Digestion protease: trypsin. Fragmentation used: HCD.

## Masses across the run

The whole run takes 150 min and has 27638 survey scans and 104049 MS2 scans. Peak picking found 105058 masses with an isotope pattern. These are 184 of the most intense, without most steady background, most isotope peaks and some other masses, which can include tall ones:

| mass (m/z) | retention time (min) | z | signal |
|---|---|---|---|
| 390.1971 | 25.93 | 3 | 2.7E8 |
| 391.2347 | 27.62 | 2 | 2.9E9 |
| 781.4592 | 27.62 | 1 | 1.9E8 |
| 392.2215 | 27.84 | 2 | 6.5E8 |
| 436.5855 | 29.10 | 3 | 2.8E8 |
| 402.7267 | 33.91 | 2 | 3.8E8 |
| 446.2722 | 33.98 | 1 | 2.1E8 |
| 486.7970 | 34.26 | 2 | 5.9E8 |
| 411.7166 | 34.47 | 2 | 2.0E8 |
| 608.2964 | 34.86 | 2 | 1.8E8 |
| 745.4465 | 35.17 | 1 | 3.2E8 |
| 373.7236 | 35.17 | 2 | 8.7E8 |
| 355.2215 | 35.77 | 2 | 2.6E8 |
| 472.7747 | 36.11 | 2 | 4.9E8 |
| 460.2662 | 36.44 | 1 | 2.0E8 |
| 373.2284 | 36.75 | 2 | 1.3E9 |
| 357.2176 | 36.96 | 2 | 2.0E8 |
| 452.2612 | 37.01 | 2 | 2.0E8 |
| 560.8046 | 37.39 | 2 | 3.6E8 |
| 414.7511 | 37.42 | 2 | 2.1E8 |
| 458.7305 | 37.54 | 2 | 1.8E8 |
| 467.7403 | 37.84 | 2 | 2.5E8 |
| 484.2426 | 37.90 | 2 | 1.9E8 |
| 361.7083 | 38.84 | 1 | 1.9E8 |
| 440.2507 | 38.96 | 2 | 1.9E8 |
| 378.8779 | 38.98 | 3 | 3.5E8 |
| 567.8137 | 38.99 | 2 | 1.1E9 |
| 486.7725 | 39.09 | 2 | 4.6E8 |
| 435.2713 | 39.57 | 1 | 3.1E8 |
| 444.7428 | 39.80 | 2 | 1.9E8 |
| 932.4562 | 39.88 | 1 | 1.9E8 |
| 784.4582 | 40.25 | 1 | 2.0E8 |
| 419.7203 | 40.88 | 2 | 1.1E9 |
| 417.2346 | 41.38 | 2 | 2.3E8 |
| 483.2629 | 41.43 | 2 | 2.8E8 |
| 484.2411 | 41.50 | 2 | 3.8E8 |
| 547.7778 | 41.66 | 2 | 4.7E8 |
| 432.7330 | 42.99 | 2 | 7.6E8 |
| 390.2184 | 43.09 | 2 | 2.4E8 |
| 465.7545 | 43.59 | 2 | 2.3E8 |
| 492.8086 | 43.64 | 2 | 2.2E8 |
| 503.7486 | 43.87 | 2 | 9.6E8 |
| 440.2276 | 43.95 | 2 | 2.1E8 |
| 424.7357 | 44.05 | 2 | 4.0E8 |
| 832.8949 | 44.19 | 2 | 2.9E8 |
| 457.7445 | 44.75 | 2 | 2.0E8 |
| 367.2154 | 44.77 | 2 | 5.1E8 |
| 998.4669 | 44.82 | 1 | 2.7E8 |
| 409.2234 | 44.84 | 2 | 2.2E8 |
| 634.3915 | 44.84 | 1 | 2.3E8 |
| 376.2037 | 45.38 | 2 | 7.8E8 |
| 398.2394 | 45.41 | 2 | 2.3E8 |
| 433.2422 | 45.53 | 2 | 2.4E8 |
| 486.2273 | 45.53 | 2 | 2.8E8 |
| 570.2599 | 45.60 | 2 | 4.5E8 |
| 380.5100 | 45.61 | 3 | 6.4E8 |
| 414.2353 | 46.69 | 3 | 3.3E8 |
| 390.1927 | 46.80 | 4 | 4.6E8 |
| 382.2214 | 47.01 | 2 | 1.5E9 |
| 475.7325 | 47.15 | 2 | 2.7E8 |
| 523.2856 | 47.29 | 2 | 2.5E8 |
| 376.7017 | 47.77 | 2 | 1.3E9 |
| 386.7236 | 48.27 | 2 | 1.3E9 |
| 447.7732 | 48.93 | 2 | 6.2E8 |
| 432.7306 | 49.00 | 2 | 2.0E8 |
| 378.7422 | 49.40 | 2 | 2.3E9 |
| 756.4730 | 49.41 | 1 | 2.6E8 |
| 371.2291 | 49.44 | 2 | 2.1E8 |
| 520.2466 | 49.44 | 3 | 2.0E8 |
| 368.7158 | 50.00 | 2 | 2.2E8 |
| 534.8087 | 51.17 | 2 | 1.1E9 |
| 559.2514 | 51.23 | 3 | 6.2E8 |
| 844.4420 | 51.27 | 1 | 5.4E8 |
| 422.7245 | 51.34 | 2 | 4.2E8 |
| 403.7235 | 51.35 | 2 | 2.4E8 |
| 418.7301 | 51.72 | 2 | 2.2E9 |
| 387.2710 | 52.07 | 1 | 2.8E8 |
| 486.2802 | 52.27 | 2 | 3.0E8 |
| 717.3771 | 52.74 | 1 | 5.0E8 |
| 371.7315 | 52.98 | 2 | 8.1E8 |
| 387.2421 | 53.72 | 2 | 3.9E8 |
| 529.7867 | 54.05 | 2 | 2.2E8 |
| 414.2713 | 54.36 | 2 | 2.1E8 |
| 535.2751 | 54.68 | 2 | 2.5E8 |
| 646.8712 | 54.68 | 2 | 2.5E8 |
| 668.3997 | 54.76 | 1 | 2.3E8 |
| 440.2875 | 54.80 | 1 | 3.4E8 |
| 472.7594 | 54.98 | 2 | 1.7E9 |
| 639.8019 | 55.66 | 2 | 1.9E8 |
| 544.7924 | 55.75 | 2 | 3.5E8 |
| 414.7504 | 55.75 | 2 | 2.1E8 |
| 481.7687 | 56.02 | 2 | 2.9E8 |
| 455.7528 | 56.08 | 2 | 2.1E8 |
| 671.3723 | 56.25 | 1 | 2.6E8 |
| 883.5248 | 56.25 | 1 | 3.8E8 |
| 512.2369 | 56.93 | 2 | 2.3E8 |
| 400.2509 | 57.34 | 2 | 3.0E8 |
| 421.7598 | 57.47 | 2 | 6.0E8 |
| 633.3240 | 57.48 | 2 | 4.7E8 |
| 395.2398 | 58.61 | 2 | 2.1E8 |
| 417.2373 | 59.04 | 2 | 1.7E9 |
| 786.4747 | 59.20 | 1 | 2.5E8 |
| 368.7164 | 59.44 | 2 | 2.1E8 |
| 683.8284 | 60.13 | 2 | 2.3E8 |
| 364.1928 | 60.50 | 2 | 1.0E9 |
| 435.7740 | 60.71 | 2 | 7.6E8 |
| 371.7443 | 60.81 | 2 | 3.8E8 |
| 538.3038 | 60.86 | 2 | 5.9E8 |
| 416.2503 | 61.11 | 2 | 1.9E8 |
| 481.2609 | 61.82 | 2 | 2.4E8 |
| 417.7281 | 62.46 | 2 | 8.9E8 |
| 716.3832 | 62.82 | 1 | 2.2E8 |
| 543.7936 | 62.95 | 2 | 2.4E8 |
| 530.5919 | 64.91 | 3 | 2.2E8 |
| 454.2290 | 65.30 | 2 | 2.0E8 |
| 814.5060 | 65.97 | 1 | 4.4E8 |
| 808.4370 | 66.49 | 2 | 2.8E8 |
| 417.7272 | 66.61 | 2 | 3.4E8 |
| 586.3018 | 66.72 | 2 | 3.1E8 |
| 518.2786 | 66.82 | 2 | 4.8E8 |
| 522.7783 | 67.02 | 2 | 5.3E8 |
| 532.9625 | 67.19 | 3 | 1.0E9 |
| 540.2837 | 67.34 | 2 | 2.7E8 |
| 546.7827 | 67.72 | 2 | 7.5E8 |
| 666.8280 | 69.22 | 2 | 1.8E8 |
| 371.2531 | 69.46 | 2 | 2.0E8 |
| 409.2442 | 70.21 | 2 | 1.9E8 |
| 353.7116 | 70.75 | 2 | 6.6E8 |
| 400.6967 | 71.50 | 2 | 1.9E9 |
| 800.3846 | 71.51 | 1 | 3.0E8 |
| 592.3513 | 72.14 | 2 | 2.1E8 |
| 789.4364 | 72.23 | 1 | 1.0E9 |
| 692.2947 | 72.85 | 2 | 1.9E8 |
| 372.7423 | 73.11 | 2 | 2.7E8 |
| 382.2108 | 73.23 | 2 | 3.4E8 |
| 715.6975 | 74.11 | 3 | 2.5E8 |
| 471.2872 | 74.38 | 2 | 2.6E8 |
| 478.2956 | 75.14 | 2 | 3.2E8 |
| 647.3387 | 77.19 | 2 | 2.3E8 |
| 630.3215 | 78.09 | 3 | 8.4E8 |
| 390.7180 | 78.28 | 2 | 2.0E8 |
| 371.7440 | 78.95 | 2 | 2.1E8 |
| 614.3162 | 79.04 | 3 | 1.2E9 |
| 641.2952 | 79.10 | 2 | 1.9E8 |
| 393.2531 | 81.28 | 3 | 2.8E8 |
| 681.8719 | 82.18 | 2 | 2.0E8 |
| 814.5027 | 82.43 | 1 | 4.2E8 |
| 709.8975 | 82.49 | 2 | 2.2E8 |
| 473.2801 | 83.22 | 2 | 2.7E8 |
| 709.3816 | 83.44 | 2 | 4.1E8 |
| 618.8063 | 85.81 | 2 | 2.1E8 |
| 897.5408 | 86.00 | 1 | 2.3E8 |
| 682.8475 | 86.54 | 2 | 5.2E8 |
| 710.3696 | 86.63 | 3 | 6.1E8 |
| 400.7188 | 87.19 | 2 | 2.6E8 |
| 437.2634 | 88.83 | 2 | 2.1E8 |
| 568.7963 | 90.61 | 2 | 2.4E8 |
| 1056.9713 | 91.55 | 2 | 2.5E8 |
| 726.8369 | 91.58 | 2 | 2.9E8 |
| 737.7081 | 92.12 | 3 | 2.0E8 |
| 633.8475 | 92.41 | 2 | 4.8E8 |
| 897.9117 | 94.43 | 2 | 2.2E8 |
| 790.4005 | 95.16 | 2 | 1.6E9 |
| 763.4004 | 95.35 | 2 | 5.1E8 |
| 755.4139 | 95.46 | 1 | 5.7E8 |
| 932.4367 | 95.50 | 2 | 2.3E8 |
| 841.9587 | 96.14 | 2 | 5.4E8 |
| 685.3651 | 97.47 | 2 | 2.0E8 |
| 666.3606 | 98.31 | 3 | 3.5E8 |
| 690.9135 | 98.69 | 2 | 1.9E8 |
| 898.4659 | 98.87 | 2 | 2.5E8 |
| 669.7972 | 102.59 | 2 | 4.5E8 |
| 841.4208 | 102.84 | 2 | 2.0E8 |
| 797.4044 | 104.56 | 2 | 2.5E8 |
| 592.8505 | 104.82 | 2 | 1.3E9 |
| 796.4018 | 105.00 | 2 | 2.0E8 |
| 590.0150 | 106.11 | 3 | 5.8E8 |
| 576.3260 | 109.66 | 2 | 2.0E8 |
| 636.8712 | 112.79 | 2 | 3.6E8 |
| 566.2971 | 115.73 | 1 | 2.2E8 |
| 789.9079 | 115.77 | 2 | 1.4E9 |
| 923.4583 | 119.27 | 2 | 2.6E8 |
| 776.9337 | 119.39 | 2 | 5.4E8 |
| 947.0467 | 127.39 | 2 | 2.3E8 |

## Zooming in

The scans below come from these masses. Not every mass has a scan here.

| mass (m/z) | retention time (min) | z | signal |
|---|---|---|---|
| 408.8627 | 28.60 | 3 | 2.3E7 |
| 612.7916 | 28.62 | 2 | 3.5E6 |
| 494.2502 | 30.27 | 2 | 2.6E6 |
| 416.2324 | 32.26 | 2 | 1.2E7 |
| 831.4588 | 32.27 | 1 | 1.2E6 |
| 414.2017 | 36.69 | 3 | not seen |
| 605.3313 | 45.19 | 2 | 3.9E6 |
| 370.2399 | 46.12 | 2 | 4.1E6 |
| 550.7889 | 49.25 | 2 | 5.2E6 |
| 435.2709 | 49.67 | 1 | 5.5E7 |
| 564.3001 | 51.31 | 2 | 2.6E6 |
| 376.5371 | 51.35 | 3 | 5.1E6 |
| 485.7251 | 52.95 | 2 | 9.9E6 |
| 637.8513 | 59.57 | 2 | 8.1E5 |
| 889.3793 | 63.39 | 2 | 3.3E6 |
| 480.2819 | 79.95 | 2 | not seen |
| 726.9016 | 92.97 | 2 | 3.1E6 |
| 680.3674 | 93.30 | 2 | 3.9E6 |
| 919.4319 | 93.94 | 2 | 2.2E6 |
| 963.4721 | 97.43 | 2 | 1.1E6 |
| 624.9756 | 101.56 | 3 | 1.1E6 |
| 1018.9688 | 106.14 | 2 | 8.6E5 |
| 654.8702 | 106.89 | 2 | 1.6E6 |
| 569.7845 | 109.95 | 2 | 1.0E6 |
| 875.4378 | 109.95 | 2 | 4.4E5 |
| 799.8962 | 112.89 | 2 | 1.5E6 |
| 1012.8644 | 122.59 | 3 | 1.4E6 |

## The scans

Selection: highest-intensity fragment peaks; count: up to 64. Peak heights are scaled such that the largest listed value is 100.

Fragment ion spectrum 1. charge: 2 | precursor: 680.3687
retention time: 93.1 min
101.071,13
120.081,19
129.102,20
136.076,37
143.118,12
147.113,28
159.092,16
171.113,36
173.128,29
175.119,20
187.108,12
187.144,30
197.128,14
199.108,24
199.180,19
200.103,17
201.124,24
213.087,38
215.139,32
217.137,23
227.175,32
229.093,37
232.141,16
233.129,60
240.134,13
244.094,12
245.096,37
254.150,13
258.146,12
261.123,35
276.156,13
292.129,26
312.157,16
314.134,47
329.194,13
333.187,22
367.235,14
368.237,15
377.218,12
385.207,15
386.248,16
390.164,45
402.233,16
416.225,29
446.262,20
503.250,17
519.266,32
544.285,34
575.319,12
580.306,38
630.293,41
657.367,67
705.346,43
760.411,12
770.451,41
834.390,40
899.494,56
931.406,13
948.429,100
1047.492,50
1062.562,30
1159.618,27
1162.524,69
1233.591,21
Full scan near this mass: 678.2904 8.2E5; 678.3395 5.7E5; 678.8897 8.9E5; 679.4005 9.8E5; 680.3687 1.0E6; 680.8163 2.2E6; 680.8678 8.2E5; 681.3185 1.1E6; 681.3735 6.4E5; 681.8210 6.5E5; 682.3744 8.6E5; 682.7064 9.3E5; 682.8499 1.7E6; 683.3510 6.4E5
Matches:
* LSPYEILQSPGR (almost certain)
Explained peaks: {"175.119": "y1+", "232.141": "y2+", "329.194": "y3+", "416.225": "y4+", "544.285": "y5+", "657.367": "y6+", "770.451": "y7+", "899.494": "y8+", "1062.562": "y9+", "1159.618": "y10+", "580.306": "y10++", "201.124": "b2+", "377.218": "y7-NH3++", "173.128": "a2+", "390.164": "int(PYE)", "503.250": "int(PYEI)", "101.071": "imm. Q", "136.076": "imm. Y"}
Likely also present: TPDVNEWWTGR [z=2] - b2+ 199.108, b3+ 314.134, y3+ 333.187, y4+ 519.266, y5+ 705.346, y6+ 834.390, y7+ 948.429, y9+ 1162.524

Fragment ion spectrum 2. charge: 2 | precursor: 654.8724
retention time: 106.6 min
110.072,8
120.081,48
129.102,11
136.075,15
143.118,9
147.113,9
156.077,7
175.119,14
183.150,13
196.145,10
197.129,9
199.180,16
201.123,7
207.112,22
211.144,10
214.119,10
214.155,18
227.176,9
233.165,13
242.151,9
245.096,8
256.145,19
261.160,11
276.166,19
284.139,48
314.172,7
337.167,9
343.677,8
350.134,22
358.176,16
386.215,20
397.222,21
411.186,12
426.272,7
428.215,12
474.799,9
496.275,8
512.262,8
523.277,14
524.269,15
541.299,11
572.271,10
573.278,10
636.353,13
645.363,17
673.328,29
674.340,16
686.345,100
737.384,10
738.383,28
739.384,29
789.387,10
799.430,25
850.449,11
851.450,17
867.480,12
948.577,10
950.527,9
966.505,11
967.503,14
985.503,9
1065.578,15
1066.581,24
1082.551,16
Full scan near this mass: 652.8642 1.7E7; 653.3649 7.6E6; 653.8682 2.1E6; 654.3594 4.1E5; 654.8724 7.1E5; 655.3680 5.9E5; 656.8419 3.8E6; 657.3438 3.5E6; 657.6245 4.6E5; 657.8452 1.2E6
Matches:
* LLPWLPPTDTR (almost certain)
Explained peaks: {"175.119": "y1+", "276.166": "y2+", "686.345": "y6+", "343.677": "y6++", "799.430": "y7+", "985.503": "y8+", "1082.551": "y9+", "227.176": "b2+", "572.271": "y5-NH3+", "967.503": "y8-H2O+", "199.180": "a2+", "397.222": "int(LPW)", "411.186": "int(PPTD)"}

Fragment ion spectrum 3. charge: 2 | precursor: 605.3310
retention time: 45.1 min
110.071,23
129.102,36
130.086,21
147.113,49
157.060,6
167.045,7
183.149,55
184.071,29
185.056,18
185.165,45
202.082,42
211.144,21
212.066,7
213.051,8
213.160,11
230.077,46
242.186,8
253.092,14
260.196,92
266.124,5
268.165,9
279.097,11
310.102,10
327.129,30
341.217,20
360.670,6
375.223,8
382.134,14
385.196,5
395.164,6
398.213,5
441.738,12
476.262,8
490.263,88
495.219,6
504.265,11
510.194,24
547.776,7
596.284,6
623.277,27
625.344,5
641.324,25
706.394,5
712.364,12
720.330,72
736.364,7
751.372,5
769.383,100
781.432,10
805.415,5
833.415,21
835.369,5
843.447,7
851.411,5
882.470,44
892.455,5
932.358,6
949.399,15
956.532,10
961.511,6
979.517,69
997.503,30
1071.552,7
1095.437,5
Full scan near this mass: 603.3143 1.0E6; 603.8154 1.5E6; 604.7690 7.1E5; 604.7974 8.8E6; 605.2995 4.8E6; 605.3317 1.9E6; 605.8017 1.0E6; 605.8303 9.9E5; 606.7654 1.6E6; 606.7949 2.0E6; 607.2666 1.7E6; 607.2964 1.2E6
Matches:
* VIDTGVNINHK (almost certain)
Explained peaks: {"147.113": "y1+", "398.213": "y3+", "625.344": "y5+", "781.432": "y7+", "882.470": "y8+", "441.738": "y8++", "997.503": "y9+", "213.160": "b2+", "129.102": "y1-H2O+", "130.086": "y1-NH3+", "185.165": "a2+", "110.071": "imm. H"}

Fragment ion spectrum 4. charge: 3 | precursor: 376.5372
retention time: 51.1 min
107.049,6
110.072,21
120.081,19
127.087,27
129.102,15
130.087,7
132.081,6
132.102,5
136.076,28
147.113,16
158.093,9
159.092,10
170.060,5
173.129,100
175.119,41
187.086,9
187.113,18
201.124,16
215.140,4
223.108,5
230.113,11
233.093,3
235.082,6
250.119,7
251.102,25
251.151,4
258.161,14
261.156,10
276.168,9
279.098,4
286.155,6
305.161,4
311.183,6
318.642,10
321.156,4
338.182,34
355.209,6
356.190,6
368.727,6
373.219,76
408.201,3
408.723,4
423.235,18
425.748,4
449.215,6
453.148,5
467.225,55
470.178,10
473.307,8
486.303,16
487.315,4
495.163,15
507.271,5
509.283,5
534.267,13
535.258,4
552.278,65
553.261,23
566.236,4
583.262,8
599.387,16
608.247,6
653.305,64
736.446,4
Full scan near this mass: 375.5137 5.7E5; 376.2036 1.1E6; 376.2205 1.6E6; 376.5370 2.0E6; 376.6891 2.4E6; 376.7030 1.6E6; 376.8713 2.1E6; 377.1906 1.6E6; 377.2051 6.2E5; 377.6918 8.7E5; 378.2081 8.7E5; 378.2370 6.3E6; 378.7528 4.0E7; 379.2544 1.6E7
Matches:
* NYNHLLPTR (almost certain)
Explained peaks: {"175.119": "y1+", "276.168": "y2+", "373.219": "y3+", "187.113": "y3++", "486.303": "y4+", "599.387": "y5+", "736.446": "y6+", "368.727": "y6++", "425.748": "y7++", "158.093": "y1-NH3+", "355.209": "y3-H2O+", "356.190": "y3-NH3+", "250.119": "a2+", "110.072": "imm. H", "136.076": "imm. Y"}

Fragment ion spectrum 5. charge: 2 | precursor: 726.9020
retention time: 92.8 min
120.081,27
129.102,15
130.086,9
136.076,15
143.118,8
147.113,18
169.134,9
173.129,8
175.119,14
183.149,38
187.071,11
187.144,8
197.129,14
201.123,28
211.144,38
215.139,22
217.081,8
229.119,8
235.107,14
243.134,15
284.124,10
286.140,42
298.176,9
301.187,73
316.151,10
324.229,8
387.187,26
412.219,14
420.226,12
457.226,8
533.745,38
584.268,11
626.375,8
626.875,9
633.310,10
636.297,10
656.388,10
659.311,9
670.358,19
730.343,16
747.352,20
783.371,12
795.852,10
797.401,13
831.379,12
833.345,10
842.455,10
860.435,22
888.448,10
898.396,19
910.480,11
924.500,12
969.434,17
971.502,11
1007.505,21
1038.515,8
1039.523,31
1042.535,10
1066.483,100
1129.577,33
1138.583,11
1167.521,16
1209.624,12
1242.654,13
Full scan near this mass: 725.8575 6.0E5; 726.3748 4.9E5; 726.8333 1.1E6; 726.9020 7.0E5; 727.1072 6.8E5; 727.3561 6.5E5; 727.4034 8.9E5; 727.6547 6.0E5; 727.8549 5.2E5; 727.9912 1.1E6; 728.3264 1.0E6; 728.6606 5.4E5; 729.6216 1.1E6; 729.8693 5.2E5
Matches:
* LPLSAEADIIEPGK (almost certain)
Explained peaks: {"147.113": "y1+", "301.187": "y3+", "656.388": "y6+", "842.455": "y8+", "971.502": "y9+", "1042.535": "y10+", "1129.577": "y11+", "1242.654": "y12+", "670.358": "y13++", "211.144": "b2+", "324.229": "b3+", "797.401": "b8+", "910.480": "b9+", "129.102": "y1-H2O+", "130.086": "y1-NH3+", "412.219": "y4-H2O+", "183.149": "a2+", "284.124": "int(EPG)", "298.176": "int(PLS)"}

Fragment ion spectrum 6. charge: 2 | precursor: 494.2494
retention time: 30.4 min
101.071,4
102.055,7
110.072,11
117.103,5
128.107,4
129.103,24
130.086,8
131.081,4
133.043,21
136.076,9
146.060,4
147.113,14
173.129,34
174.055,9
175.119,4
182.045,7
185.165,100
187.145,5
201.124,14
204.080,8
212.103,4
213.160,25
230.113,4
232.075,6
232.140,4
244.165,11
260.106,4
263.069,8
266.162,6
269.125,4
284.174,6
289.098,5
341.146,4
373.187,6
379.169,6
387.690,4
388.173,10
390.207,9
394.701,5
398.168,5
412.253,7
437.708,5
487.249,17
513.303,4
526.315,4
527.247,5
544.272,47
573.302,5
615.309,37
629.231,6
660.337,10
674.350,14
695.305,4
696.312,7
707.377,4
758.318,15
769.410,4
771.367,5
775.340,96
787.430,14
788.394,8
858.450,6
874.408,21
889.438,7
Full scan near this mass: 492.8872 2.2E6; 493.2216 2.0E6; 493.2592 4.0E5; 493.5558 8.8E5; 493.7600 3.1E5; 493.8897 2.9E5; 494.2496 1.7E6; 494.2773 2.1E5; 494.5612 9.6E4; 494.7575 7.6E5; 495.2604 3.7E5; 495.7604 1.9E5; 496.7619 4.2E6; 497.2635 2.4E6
Matches:
* IVC(+57.02)AGPNEK (almost certain)
Explained peaks: {"147.113": "y1+", "487.249": "y4+", "544.272": "y5+", "615.309": "y6+", "775.340": "y7+", "388.173": "y7++", "874.408": "y8+", "437.708": "y8++", "213.160": "b2+", "373.187": "b3+", "129.103": "y1-H2O+", "130.086": "y1-NH3+", "527.247": "y5-NH3+", "758.318": "y7-NH3+", "379.169": "y7-H2O++", "185.165": "a2+", "204.080": "int(C(+57.02)A-CO)", "212.103": "int(PN)", "232.075": "int(C(+57.02)A)", "260.106": "int(VC(+57.02))", "269.125": "int(GPN)", "289.098": "int(C(+57.02)AG)", "341.146": "int(PNE)", "398.168": "int(GPNE)", "102.055": "imm. E", "133.043": "imm. C(cam)"}
Likely also present: VTQM(+15.99)TPAPK [z=2] - b2+ 201.124, y2+ 244.165, y4+ 412.253, y5+ 513.303, y6+ 660.337, y7+ 788.394, y8+ 889.438

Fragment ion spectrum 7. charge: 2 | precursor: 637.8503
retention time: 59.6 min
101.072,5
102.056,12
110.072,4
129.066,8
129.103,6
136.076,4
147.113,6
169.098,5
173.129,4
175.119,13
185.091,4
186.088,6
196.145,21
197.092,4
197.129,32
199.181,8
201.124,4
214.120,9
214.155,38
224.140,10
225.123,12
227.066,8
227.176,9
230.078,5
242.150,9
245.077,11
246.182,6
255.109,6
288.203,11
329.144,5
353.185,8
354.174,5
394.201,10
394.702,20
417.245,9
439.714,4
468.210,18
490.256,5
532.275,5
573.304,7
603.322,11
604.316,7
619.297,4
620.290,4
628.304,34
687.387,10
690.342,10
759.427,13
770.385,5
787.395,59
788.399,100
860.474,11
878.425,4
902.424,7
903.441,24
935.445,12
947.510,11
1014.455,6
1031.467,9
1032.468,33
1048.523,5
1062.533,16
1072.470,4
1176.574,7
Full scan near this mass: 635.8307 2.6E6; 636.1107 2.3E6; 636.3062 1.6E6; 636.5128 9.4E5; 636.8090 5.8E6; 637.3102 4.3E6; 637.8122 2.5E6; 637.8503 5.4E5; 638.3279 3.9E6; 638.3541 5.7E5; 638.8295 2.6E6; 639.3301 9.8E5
Matches:
* LLLGPNSASSSTK (highly likely)
Explained peaks: {"147.113": "y1+", "878.425": "y9+", "439.714": "y9++", "935.445": "y10+", "1048.523": "y11+", "227.176": "b2+", "129.103": "y1-H2O+", "199.181": "a2+"}

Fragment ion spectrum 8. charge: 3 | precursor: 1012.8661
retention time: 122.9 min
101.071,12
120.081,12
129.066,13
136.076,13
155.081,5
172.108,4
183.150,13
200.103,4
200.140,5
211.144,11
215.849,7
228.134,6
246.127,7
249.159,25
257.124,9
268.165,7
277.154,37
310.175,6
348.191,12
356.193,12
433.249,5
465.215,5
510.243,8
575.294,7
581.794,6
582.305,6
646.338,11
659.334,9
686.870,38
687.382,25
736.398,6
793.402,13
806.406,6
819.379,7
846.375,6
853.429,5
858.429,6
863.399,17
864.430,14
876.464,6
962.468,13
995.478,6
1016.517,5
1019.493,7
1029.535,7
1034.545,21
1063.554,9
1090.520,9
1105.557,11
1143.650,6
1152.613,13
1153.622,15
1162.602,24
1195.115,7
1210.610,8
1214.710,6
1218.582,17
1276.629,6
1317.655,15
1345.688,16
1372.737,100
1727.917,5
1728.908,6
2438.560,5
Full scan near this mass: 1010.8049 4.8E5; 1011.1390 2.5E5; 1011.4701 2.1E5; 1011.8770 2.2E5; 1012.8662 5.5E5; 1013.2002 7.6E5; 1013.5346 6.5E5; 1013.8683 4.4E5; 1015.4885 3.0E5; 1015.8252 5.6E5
Matches:
* LYAPGFYGGNGIVGAQVPLGAGLAFAHQYK (highly likely)
Explained peaks: {"310.175": "y2+", "575.294": "y4+", "646.338": "y5+", "793.402": "y6+", "864.430": "y7+", "1034.545": "y9+", "1105.557": "y10+", "1162.602": "y11+", "581.794": "y11++", "1372.737": "y13+", "686.870": "y13++", "736.398": "y14++", "1727.917": "y17+", "277.154": "b2+", "348.191": "b3+", "1210.610": "b12+", "249.159": "a2+", "129.066": "int(GA)", "155.081": "int(PG)", "172.108": "int(AQ-CO)", "183.150": "int(PL-CO)", "200.103": "int(AQ)", "200.140": "int(QV-CO)", "211.144": "int(PL)", "228.134": "int(QV)", "257.124": "int(GAQ)", "268.165": "int(PLG)", "356.193": "int(VGAQ)", "465.215": "int(PGFY)", "101.071": "imm. Q", "120.081": "imm. F", "136.076": "imm. Y", "1728.908": "y17+ M+1"}

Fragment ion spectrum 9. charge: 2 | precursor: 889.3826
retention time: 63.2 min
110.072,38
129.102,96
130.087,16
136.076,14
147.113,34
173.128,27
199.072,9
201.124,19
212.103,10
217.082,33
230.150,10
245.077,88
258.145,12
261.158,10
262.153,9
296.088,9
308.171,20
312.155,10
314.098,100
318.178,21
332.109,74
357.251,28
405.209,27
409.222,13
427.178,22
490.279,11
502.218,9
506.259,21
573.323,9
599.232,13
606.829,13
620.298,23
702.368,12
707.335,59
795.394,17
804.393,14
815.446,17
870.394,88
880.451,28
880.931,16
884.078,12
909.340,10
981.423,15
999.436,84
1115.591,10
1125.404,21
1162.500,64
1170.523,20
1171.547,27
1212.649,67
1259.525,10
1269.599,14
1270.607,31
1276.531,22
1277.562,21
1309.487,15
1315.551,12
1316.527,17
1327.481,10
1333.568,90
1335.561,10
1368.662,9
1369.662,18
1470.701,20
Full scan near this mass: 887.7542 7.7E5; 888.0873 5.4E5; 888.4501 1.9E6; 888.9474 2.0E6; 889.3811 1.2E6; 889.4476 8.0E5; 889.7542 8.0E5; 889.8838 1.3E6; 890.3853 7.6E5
Matches:
* DESLGNYEYSNTSGNK (almost certain)
Explained peaks: {"147.113": "y1+", "261.158": "y2+", "318.178": "y3+", "405.209": "y4+", "506.259": "y5+", "620.298": "y6+", "707.335": "y7+", "870.394": "y8+", "999.436": "y9+", "1162.500": "y10+", "1276.531": "y11+", "1333.568": "y12+", "245.077": "b2+", "332.109": "b3+", "502.218": "b5+", "129.102": "y1-H2O+", "130.087": "y1-NH3+", "981.423": "y9-H2O+", "1259.525": "y11-NH3+", "1315.551": "y12-H2O+", "1316.527": "y12-NH3+", "314.098": "b3-H2O+", "427.178": "b4-H2O+", "599.232": "b6-NH3+", "217.082": "a2+", "173.128": "int(SL-CO)", "201.124": "int(SL)", "258.145": "int(SLG)", "136.076": "imm. Y"}

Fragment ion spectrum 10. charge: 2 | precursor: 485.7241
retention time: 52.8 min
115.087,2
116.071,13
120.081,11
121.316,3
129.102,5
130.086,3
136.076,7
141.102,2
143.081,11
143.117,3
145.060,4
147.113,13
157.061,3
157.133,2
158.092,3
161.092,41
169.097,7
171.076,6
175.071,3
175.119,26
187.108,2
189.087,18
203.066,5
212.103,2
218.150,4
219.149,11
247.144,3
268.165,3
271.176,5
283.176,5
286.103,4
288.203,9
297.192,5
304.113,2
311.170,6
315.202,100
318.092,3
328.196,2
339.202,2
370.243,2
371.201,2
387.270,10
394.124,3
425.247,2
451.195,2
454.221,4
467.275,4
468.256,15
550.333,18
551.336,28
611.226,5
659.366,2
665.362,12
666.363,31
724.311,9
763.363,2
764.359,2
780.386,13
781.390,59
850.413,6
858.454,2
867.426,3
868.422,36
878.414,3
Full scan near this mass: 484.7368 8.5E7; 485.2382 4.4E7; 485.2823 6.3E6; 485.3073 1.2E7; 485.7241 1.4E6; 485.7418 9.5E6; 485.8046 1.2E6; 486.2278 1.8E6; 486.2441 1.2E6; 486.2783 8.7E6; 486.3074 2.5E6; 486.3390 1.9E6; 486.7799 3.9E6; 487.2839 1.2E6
Matches:
* FVLC(+57.02)GSC(+57.02)K (highly likely)
Explained peaks: {"147.113": "y1+", "451.195": "y4+", "611.226": "y5+", "724.311": "y6+", "247.144": "b2+", "129.102": "y1-H2O+", "130.086": "y1-NH3+", "219.149": "a2+", "120.081": "imm. F"}

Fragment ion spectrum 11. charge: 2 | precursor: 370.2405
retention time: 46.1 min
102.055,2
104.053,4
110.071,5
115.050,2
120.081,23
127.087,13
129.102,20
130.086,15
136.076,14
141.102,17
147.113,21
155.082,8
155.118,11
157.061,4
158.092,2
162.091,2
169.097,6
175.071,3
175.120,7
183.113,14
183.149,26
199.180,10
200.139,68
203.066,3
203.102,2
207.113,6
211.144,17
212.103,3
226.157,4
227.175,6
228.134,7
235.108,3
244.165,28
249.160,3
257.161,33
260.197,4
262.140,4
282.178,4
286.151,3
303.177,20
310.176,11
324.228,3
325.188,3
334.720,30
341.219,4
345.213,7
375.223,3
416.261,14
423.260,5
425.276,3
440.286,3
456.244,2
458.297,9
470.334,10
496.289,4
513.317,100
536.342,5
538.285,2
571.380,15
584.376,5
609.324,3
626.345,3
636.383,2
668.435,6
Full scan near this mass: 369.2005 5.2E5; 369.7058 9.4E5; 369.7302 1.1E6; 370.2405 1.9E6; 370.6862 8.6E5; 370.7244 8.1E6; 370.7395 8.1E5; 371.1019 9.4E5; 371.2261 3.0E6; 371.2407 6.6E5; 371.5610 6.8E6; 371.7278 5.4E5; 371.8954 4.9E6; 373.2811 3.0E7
Matches:
* APLITPK (almost certain)
Explained peaks: {"147.113": "y1+", "244.165": "y2+", "345.213": "y3+", "458.297": "y4+", "571.380": "y5+", "668.435": "y6+", "334.720": "y6++", "169.097": "b2+", "282.178": "b3+", "129.102": "y1-H2O+", "130.086": "y1-NH3+", "226.157": "y2-H2O+", "440.286": "y4-H2O+", "141.102": "a2+", "324.228": "int(PLI)", "425.276": "int(PLIT)"}

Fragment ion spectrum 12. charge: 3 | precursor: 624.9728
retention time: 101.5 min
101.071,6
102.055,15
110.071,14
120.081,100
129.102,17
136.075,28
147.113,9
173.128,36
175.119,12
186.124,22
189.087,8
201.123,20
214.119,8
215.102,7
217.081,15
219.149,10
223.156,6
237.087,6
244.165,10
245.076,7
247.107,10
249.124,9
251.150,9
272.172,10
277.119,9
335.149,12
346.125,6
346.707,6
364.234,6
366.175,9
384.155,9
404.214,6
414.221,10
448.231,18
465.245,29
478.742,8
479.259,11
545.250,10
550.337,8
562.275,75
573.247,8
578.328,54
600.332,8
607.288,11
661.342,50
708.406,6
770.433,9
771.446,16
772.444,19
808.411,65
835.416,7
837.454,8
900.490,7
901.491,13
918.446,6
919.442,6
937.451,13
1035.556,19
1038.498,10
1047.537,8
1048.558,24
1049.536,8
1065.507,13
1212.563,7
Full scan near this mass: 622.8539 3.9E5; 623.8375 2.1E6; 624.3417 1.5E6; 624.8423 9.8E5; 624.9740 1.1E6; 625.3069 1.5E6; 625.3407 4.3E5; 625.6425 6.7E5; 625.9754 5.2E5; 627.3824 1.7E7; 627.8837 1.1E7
Matches:
* VDIHIPC(+57.02)TEFVNLC(+57.02)R (almost certain)
Explained peaks: {"175.119": "y1+", "335.149": "y2+", "448.231": "y3+", "562.275": "y4+", "661.342": "y5+", "808.411": "y6+", "937.451": "y7+", "1038.498": "y8+", "215.102": "b2+", "465.245": "b4+", "578.328": "b5+", "835.416": "b7+", "1065.507": "b9+", "1212.563": "b10+", "545.250": "y4-NH3+", "919.442": "y7-H2O+", "918.446": "b8-H2O+", "550.337": "a5+", "186.124": "int(VN-CO)", "214.119": "int(VN)", "223.156": "int(IH-CO)", "249.124": "int(EF-CO)", "251.150": "int(IH)", "277.119": "int(EF)", "364.234": "int(IHI)", "366.175": "int(DIH)", "479.259": "int(DIHI)", "102.055": "imm. E", "110.071": "imm. H", "120.081": "imm. F"}

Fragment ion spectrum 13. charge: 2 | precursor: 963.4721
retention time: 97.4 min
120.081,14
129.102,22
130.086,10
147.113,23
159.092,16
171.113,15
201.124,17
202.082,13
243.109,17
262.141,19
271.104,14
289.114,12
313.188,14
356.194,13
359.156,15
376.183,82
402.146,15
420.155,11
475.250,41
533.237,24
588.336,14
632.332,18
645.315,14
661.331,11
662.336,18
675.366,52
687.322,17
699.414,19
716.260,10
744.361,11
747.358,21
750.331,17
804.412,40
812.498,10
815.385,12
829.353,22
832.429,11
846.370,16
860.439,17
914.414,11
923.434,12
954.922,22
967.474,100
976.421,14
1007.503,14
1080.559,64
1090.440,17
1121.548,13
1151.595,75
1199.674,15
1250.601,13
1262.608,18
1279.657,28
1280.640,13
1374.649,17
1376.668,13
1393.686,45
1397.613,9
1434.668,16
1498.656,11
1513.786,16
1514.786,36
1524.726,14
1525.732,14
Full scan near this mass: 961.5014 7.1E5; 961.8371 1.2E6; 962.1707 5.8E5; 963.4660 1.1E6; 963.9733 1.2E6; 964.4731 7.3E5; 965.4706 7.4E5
Matches:
* ISGGSMNQALYESLVNDK (almost certain)
Explained peaks: {"147.113": "y1+", "262.141": "y2+", "376.183": "y3+", "475.250": "y4+", "588.336": "y5+", "675.366": "y6+", "804.412": "y7+", "967.474": "y8+", "1080.559": "y9+", "1151.595": "y10+", "1279.657": "y11+", "1393.686": "y12+", "1524.726": "y13+", "201.124": "b2+", "533.237": "b6+", "846.370": "b9+", "129.102": "y1-H2O+", "130.086": "y1-NH3+", "359.156": "y3-NH3+", "1376.668": "y12-NH3+", "829.353": "b9-NH3+", "1434.668": "b14-NH3+", "202.082": "int(SGG)", "243.109": "int(NQ)", "289.114": "int(SGGS)", "313.188": "int(QAL)", "1525.732": "y13+ M+1"}

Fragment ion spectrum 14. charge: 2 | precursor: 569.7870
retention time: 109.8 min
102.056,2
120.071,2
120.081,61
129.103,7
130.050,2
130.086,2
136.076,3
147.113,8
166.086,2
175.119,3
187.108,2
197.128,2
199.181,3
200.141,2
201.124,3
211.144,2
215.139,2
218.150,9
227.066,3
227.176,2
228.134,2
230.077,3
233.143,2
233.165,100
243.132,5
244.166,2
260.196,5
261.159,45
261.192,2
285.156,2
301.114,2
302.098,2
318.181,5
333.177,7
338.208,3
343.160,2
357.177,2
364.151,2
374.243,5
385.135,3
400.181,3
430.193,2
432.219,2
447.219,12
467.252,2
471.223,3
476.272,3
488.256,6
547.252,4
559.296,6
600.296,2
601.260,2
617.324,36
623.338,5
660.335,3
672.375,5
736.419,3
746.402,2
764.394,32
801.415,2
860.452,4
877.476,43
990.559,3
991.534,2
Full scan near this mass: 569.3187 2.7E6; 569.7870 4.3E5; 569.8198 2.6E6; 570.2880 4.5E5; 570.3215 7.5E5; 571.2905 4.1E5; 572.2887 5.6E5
Matches:
* (+42.01)-SDGTLFTDLK (almost certain)
Explained peaks: {"147.113": "y1+", "260.196": "y2+", "476.272": "y4+", "623.338": "y5+", "736.419": "y6+", "130.050": "b1+", "302.098": "b3+", "129.103": "y1-H2O+", "130.086": "y1-NH3+", "227.066": "b2-H2O+", "385.135": "b4-H2O+", "102.056": "a1+", "364.151": "int(FTD)", "120.081": "imm. F"}

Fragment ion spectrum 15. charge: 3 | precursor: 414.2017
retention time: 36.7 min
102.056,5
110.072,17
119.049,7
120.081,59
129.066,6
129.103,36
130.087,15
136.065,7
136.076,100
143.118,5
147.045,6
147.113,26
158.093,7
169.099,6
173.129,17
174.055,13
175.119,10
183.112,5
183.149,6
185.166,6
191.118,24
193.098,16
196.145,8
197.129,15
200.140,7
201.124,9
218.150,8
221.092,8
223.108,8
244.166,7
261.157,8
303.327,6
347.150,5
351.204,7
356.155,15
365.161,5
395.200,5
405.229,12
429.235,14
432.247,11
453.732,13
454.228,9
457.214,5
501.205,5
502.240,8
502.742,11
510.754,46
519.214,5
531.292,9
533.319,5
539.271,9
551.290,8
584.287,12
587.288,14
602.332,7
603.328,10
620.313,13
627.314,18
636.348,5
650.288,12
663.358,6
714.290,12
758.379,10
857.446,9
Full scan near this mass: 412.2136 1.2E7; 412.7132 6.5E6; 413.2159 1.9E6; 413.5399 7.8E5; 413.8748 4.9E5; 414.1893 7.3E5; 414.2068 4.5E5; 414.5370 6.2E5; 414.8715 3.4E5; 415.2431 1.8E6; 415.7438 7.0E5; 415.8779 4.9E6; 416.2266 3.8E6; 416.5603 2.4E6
Matches:
* YGYVDRPEGGK (almost certain)
Explained peaks: {"147.113": "y1+", "261.157": "y3+", "758.379": "y7+", "857.446": "y8+", "429.235": "y8++", "510.754": "y9++", "539.271": "y10++", "221.092": "b2+", "129.103": "y1-H2O+", "130.087": "y1-NH3+", "502.240": "y9-NH3++", "193.098": "a2+", "356.155": "a3+", "102.056": "imm. E", "136.076": "imm. Y"}

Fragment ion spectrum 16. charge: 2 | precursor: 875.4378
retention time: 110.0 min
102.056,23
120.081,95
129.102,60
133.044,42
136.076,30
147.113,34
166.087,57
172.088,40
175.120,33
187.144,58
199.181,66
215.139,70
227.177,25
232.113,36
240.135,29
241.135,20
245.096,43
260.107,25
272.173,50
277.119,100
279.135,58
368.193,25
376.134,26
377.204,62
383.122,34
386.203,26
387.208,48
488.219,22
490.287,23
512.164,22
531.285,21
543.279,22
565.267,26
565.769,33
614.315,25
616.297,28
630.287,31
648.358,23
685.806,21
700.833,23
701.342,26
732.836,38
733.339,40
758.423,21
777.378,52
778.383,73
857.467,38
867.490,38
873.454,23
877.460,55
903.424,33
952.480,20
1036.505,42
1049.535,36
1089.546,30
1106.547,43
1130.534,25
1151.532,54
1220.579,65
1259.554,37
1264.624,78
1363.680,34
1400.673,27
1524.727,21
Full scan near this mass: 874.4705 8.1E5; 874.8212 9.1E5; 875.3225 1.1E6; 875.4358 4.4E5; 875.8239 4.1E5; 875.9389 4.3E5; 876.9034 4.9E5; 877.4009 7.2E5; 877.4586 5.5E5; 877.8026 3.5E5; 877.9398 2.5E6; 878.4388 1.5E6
Matches:
* ILC(+57.02)VLDYDNIDIQR (highly likely)
Explained peaks: {"175.120": "y1+", "531.285": "y4+", "758.423": "y6+", "873.454": "y7+", "1036.505": "y8+", "1151.532": "y9+", "1264.624": "y10+", "1363.680": "y11+", "227.177": "b2+", "387.208": "b3+", "877.460": "b7+", "199.181": "a2+", "488.219": "int(C(+57.02)VLD)", "133.044": "imm. C(cam)", "136.076": "imm. Y"}

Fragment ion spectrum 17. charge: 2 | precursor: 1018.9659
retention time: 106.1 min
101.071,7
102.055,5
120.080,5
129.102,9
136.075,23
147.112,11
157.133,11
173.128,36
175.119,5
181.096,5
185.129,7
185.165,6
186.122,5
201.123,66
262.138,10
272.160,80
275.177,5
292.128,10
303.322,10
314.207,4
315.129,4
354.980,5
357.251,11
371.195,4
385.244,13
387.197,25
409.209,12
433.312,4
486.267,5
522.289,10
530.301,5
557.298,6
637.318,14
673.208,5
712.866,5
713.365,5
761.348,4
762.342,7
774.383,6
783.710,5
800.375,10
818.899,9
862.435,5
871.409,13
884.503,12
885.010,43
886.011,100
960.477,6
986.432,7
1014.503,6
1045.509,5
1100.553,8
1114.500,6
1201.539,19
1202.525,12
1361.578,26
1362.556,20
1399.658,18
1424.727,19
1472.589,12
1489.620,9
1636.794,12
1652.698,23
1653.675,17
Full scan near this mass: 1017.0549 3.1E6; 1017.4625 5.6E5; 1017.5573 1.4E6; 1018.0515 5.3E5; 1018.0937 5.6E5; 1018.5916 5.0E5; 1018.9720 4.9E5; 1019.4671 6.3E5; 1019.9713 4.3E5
Matches:
* TVAIYQC(+57.02)SQDAYDLFDK (almost certain)
Explained peaks: {"147.112": "y1+", "262.138": "y2+", "409.209": "y3+", "522.289": "y4+", "637.318": "y5+", "800.375": "y6+", "871.409": "y7+", "986.432": "y8+", "1114.500": "y9+", "1201.539": "y10+", "1361.578": "y11+", "1489.620": "y12+", "1652.698": "y13+", "201.123": "b2+", "272.160": "b3+", "385.244": "b4+", "129.102": "y1-H2O+", "1472.589": "y12-NH3+", "530.301": "b5-H2O+", "173.128": "a2+", "357.251": "a4+", "157.133": "int(AI-CO)", "185.129": "int(AI)", "292.128": "int(YQ)", "315.129": "int(QDA)", "101.071": "imm. Q", "120.080": "imm. F", "136.075": "imm. Y"}

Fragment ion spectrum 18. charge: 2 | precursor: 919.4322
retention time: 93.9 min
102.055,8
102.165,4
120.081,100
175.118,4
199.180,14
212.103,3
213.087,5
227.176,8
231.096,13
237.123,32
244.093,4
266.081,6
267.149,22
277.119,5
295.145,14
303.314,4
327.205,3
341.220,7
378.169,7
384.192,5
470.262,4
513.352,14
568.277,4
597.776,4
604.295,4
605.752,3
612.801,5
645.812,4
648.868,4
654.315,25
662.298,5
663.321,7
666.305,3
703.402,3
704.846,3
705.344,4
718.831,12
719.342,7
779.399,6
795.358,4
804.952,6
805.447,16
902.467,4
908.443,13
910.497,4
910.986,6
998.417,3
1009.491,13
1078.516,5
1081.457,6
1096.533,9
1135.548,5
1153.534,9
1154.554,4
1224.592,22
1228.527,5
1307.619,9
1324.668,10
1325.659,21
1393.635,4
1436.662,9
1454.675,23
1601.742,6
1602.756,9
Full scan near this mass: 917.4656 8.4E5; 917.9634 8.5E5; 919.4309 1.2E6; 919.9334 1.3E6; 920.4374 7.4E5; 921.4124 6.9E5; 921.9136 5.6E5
Matches:
* LLNEATHETSGATEFFA (almost certain)
Explained peaks: {"237.123": "y2+", "384.192": "y3+", "227.176": "b2+", "341.220": "b3+", "470.262": "b4+", "779.399": "b7+", "908.443": "b8+", "1009.491": "b9+", "1096.533": "b10+", "1153.534": "b11+", "1224.592": "b12+", "612.801": "b12++", "1325.659": "b13+", "663.321": "b13++", "1454.675": "b14+", "1601.742": "b15+", "1078.516": "b10-H2O+", "1135.548": "b11-H2O+", "568.277": "b11-H2O++", "604.295": "b12-NH3++", "1307.619": "b13-H2O+", "654.315": "b13-H2O++", "1436.662": "b14-H2O+", "718.831": "b14-H2O++", "719.342": "b14-NH3++", "199.180": "a2+", "213.087": "int(ET-H2O)", "231.096": "int(ET)", "244.093": "int(NE)", "267.149": "int(FF-CO)", "277.119": "int(EF)", "295.145": "int(FF)", "378.169": "int(TEF)", "102.055": "imm. E", "120.081": "imm. F", "1602.756": "b15+ M+1"}

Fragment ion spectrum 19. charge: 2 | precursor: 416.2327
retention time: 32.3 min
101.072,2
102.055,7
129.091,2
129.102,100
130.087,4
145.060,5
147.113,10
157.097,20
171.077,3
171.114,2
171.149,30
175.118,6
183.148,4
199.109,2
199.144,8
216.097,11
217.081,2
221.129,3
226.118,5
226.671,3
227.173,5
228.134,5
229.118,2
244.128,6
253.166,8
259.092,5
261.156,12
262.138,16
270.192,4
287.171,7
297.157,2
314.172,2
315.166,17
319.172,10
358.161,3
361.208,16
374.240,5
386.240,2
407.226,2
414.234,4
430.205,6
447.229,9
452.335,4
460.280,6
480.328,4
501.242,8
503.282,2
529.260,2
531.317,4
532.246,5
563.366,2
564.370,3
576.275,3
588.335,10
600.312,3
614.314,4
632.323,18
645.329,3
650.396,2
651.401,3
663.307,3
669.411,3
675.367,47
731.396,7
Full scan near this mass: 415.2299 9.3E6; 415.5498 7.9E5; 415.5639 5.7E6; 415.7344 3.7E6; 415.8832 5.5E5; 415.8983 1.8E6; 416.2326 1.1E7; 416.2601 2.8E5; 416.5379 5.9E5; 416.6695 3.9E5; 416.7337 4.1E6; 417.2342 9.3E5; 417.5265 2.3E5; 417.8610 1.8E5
Matches:
* GVSGAVVDK (almost certain)
Explained peaks: {"147.113": "y1+", "262.138": "y2+", "361.208": "y3+", "460.280": "y4+", "531.317": "y5+", "588.335": "y6+", "675.367": "y7+", "157.097": "b2+", "244.128": "b3+", "130.087": "y1-NH3+", "226.118": "b3-H2O+", "129.102": "a2+", "407.226": "p-H2O++", "145.060": "int(SG)", "171.114": "int(AV)", "171.149": "int(VV-CO)", "199.144": "int(VV)", "216.097": "int(SGA)", "228.134": "int(GAV)", "314.172": "int(VVD)", "315.166": "int(VSGA)"}

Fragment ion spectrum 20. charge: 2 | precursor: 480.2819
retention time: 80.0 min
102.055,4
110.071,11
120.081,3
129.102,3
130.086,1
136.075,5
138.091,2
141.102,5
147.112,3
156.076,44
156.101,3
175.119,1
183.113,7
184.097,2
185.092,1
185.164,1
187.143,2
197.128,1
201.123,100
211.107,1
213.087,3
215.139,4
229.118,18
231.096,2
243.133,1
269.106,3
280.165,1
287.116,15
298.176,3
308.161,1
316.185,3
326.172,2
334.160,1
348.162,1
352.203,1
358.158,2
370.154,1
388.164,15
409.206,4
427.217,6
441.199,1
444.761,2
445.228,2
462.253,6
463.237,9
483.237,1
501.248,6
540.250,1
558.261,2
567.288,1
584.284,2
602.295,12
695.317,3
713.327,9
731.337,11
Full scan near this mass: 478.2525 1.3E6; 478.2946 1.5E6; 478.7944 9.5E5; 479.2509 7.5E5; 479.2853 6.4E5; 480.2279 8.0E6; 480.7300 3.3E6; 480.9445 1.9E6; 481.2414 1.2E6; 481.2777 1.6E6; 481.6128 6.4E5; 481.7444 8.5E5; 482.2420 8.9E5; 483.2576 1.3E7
Matches:
* APEVLFGVK (less likely)
Explained peaks: {"147.112": "y1+", "444.761": "y8++", "129.102": "y1-H2O+", "130.086": "y1-NH3+", "141.102": "a2+", "102.055": "imm. E", "120.081": "imm. F"}

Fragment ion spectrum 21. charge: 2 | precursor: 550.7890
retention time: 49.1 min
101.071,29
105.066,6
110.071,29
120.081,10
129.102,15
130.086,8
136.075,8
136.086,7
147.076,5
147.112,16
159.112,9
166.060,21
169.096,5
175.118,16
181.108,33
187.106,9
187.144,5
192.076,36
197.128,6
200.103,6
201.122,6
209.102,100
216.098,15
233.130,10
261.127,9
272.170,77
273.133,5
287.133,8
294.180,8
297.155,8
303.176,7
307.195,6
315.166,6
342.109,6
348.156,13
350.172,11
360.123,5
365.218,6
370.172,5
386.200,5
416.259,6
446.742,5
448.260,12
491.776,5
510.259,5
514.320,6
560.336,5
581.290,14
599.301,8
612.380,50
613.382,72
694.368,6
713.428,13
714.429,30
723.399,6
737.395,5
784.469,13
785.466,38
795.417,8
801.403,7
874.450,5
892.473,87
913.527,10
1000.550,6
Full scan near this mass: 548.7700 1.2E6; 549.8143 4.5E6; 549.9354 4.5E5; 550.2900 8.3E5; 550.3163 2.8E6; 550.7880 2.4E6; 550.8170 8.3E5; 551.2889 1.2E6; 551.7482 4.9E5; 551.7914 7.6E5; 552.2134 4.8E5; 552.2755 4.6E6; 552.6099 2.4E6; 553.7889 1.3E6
Matches:
* AHPTLSEAFK (almost certain)
Explained peaks: {"147.112": "y1+", "294.180": "y2+", "365.218": "y3+", "581.290": "y5+", "694.368": "y6+", "795.417": "y7+", "892.473": "y8+", "446.742": "y8++", "209.102": "b2+", "129.102": "y1-H2O+", "130.086": "y1-NH3+", "181.108": "a2+", "348.156": "int(EAF)", "599.301": "int(PTLSEA)", "110.071": "imm. H", "120.081": "imm. F"}

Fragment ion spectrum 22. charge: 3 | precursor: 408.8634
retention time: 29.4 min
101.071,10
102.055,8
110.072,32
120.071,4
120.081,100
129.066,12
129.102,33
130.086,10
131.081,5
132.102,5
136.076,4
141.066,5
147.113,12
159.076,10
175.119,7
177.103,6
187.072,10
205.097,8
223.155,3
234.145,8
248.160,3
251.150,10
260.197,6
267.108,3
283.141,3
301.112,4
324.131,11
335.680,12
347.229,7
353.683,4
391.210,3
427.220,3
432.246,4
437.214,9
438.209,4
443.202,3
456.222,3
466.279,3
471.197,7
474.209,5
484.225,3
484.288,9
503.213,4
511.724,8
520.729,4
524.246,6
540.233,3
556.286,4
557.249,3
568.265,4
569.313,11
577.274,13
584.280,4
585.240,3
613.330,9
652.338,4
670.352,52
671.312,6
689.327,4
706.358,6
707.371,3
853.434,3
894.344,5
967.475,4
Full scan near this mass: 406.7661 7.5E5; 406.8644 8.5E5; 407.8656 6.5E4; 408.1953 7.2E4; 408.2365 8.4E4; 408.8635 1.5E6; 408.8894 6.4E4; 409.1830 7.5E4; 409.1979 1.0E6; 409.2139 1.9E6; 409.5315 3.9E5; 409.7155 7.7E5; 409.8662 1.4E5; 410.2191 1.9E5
Matches:
* AGENFHHGDKL (almost certain)
Explained peaks: {"132.102": "y1+", "260.197": "y2+", "432.246": "y4+", "706.358": "y6+", "353.683": "y6++", "853.434": "y7+", "427.220": "y7++", "967.475": "y8+", "577.274": "y10++", "129.066": "b2+", "568.265": "y10-H2O++", "101.071": "a2+", "301.112": "int(GEN)", "438.209": "int(HGDK)", "102.055": "imm. E", "110.072": "imm. H", "120.081": "imm. F"}

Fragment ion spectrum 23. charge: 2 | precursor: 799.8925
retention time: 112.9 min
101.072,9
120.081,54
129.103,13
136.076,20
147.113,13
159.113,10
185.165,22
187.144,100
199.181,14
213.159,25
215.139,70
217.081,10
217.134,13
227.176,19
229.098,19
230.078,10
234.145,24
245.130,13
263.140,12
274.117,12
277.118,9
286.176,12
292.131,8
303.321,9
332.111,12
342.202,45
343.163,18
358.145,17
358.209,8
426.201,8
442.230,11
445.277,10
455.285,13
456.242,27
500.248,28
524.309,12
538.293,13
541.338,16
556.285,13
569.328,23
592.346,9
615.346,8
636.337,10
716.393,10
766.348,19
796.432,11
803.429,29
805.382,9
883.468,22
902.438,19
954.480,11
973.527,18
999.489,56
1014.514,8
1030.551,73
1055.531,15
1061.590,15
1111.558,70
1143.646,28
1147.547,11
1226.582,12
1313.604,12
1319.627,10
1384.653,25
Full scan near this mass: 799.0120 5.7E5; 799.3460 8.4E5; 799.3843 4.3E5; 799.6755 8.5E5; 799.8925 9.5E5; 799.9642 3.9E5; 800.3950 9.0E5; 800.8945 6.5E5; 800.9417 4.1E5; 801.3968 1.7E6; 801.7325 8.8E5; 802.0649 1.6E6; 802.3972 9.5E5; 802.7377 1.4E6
Matches:
* TIASDPMSGFFGLQK (highly likely)
Explained peaks: {"147.113": "y1+", "445.277": "y4+", "592.346": "y5+", "796.432": "y7+", "883.468": "y8+", "442.230": "y8++", "1014.514": "y9+", "1111.558": "y10+", "556.285": "y10++", "1226.582": "y11+", "1313.604": "y12+", "1384.653": "y13+", "215.139": "b2+", "286.176": "b3+", "129.103": "y1-H2O+", "187.144": "a2+", "274.117": "int(SGF-H2O)", "292.131": "int(SGF)", "101.072": "imm. Q", "120.081": "imm. F"}

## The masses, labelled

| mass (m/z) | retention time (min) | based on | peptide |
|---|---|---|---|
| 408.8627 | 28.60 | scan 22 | AGENFHHGDKL |
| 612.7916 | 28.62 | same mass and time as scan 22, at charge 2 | AGENFHHGDKL |
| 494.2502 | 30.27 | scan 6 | IVC(+57.02)AGPNEK |
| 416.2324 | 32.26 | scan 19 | GVSGAVVDK |
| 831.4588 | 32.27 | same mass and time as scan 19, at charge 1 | GVSGAVVDK |
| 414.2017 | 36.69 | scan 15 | YGYVDRPEGGK |
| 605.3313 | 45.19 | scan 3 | VIDTGVNINHK |
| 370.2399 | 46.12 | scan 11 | APLITPK |
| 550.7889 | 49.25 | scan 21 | AHPTLSEAFK |
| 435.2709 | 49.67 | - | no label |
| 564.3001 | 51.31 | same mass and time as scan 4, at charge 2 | NYNHLLPTR |
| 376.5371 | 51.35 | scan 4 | NYNHLLPTR |
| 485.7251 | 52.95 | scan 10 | FVLC(+57.02)GSC(+57.02)K |
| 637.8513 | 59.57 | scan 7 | LLLGPNSASSSTK |
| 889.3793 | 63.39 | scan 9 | DESLGNYEYSNTSGNK |
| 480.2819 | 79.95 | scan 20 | APEVLFGVK (only a guess) |
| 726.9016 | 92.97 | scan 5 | LPLSAEADIIEPGK |
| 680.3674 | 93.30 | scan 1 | LSPYEILQSPGR |
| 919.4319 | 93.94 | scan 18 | LLNEATHETSGATEFFA |
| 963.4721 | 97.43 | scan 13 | ISGGSMNQALYESLVNDK |
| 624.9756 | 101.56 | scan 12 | VDIHIPC(+57.02)TEFVNLC(+57.02)R |
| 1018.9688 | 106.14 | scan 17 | TVAIYQC(+57.02)SQDAYDLFDK |
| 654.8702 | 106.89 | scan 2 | LLPWLPPTDTR |
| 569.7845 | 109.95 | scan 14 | (+42.01)-SDGTLFTDLK |
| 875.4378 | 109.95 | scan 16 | ILC(+57.02)VLDYDNIDIQR |
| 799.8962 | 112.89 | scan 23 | TIASDPMSGFFGLQK |
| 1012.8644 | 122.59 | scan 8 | LYAPGFYGGNGIVGAQVPLGAGLAFAHQYK |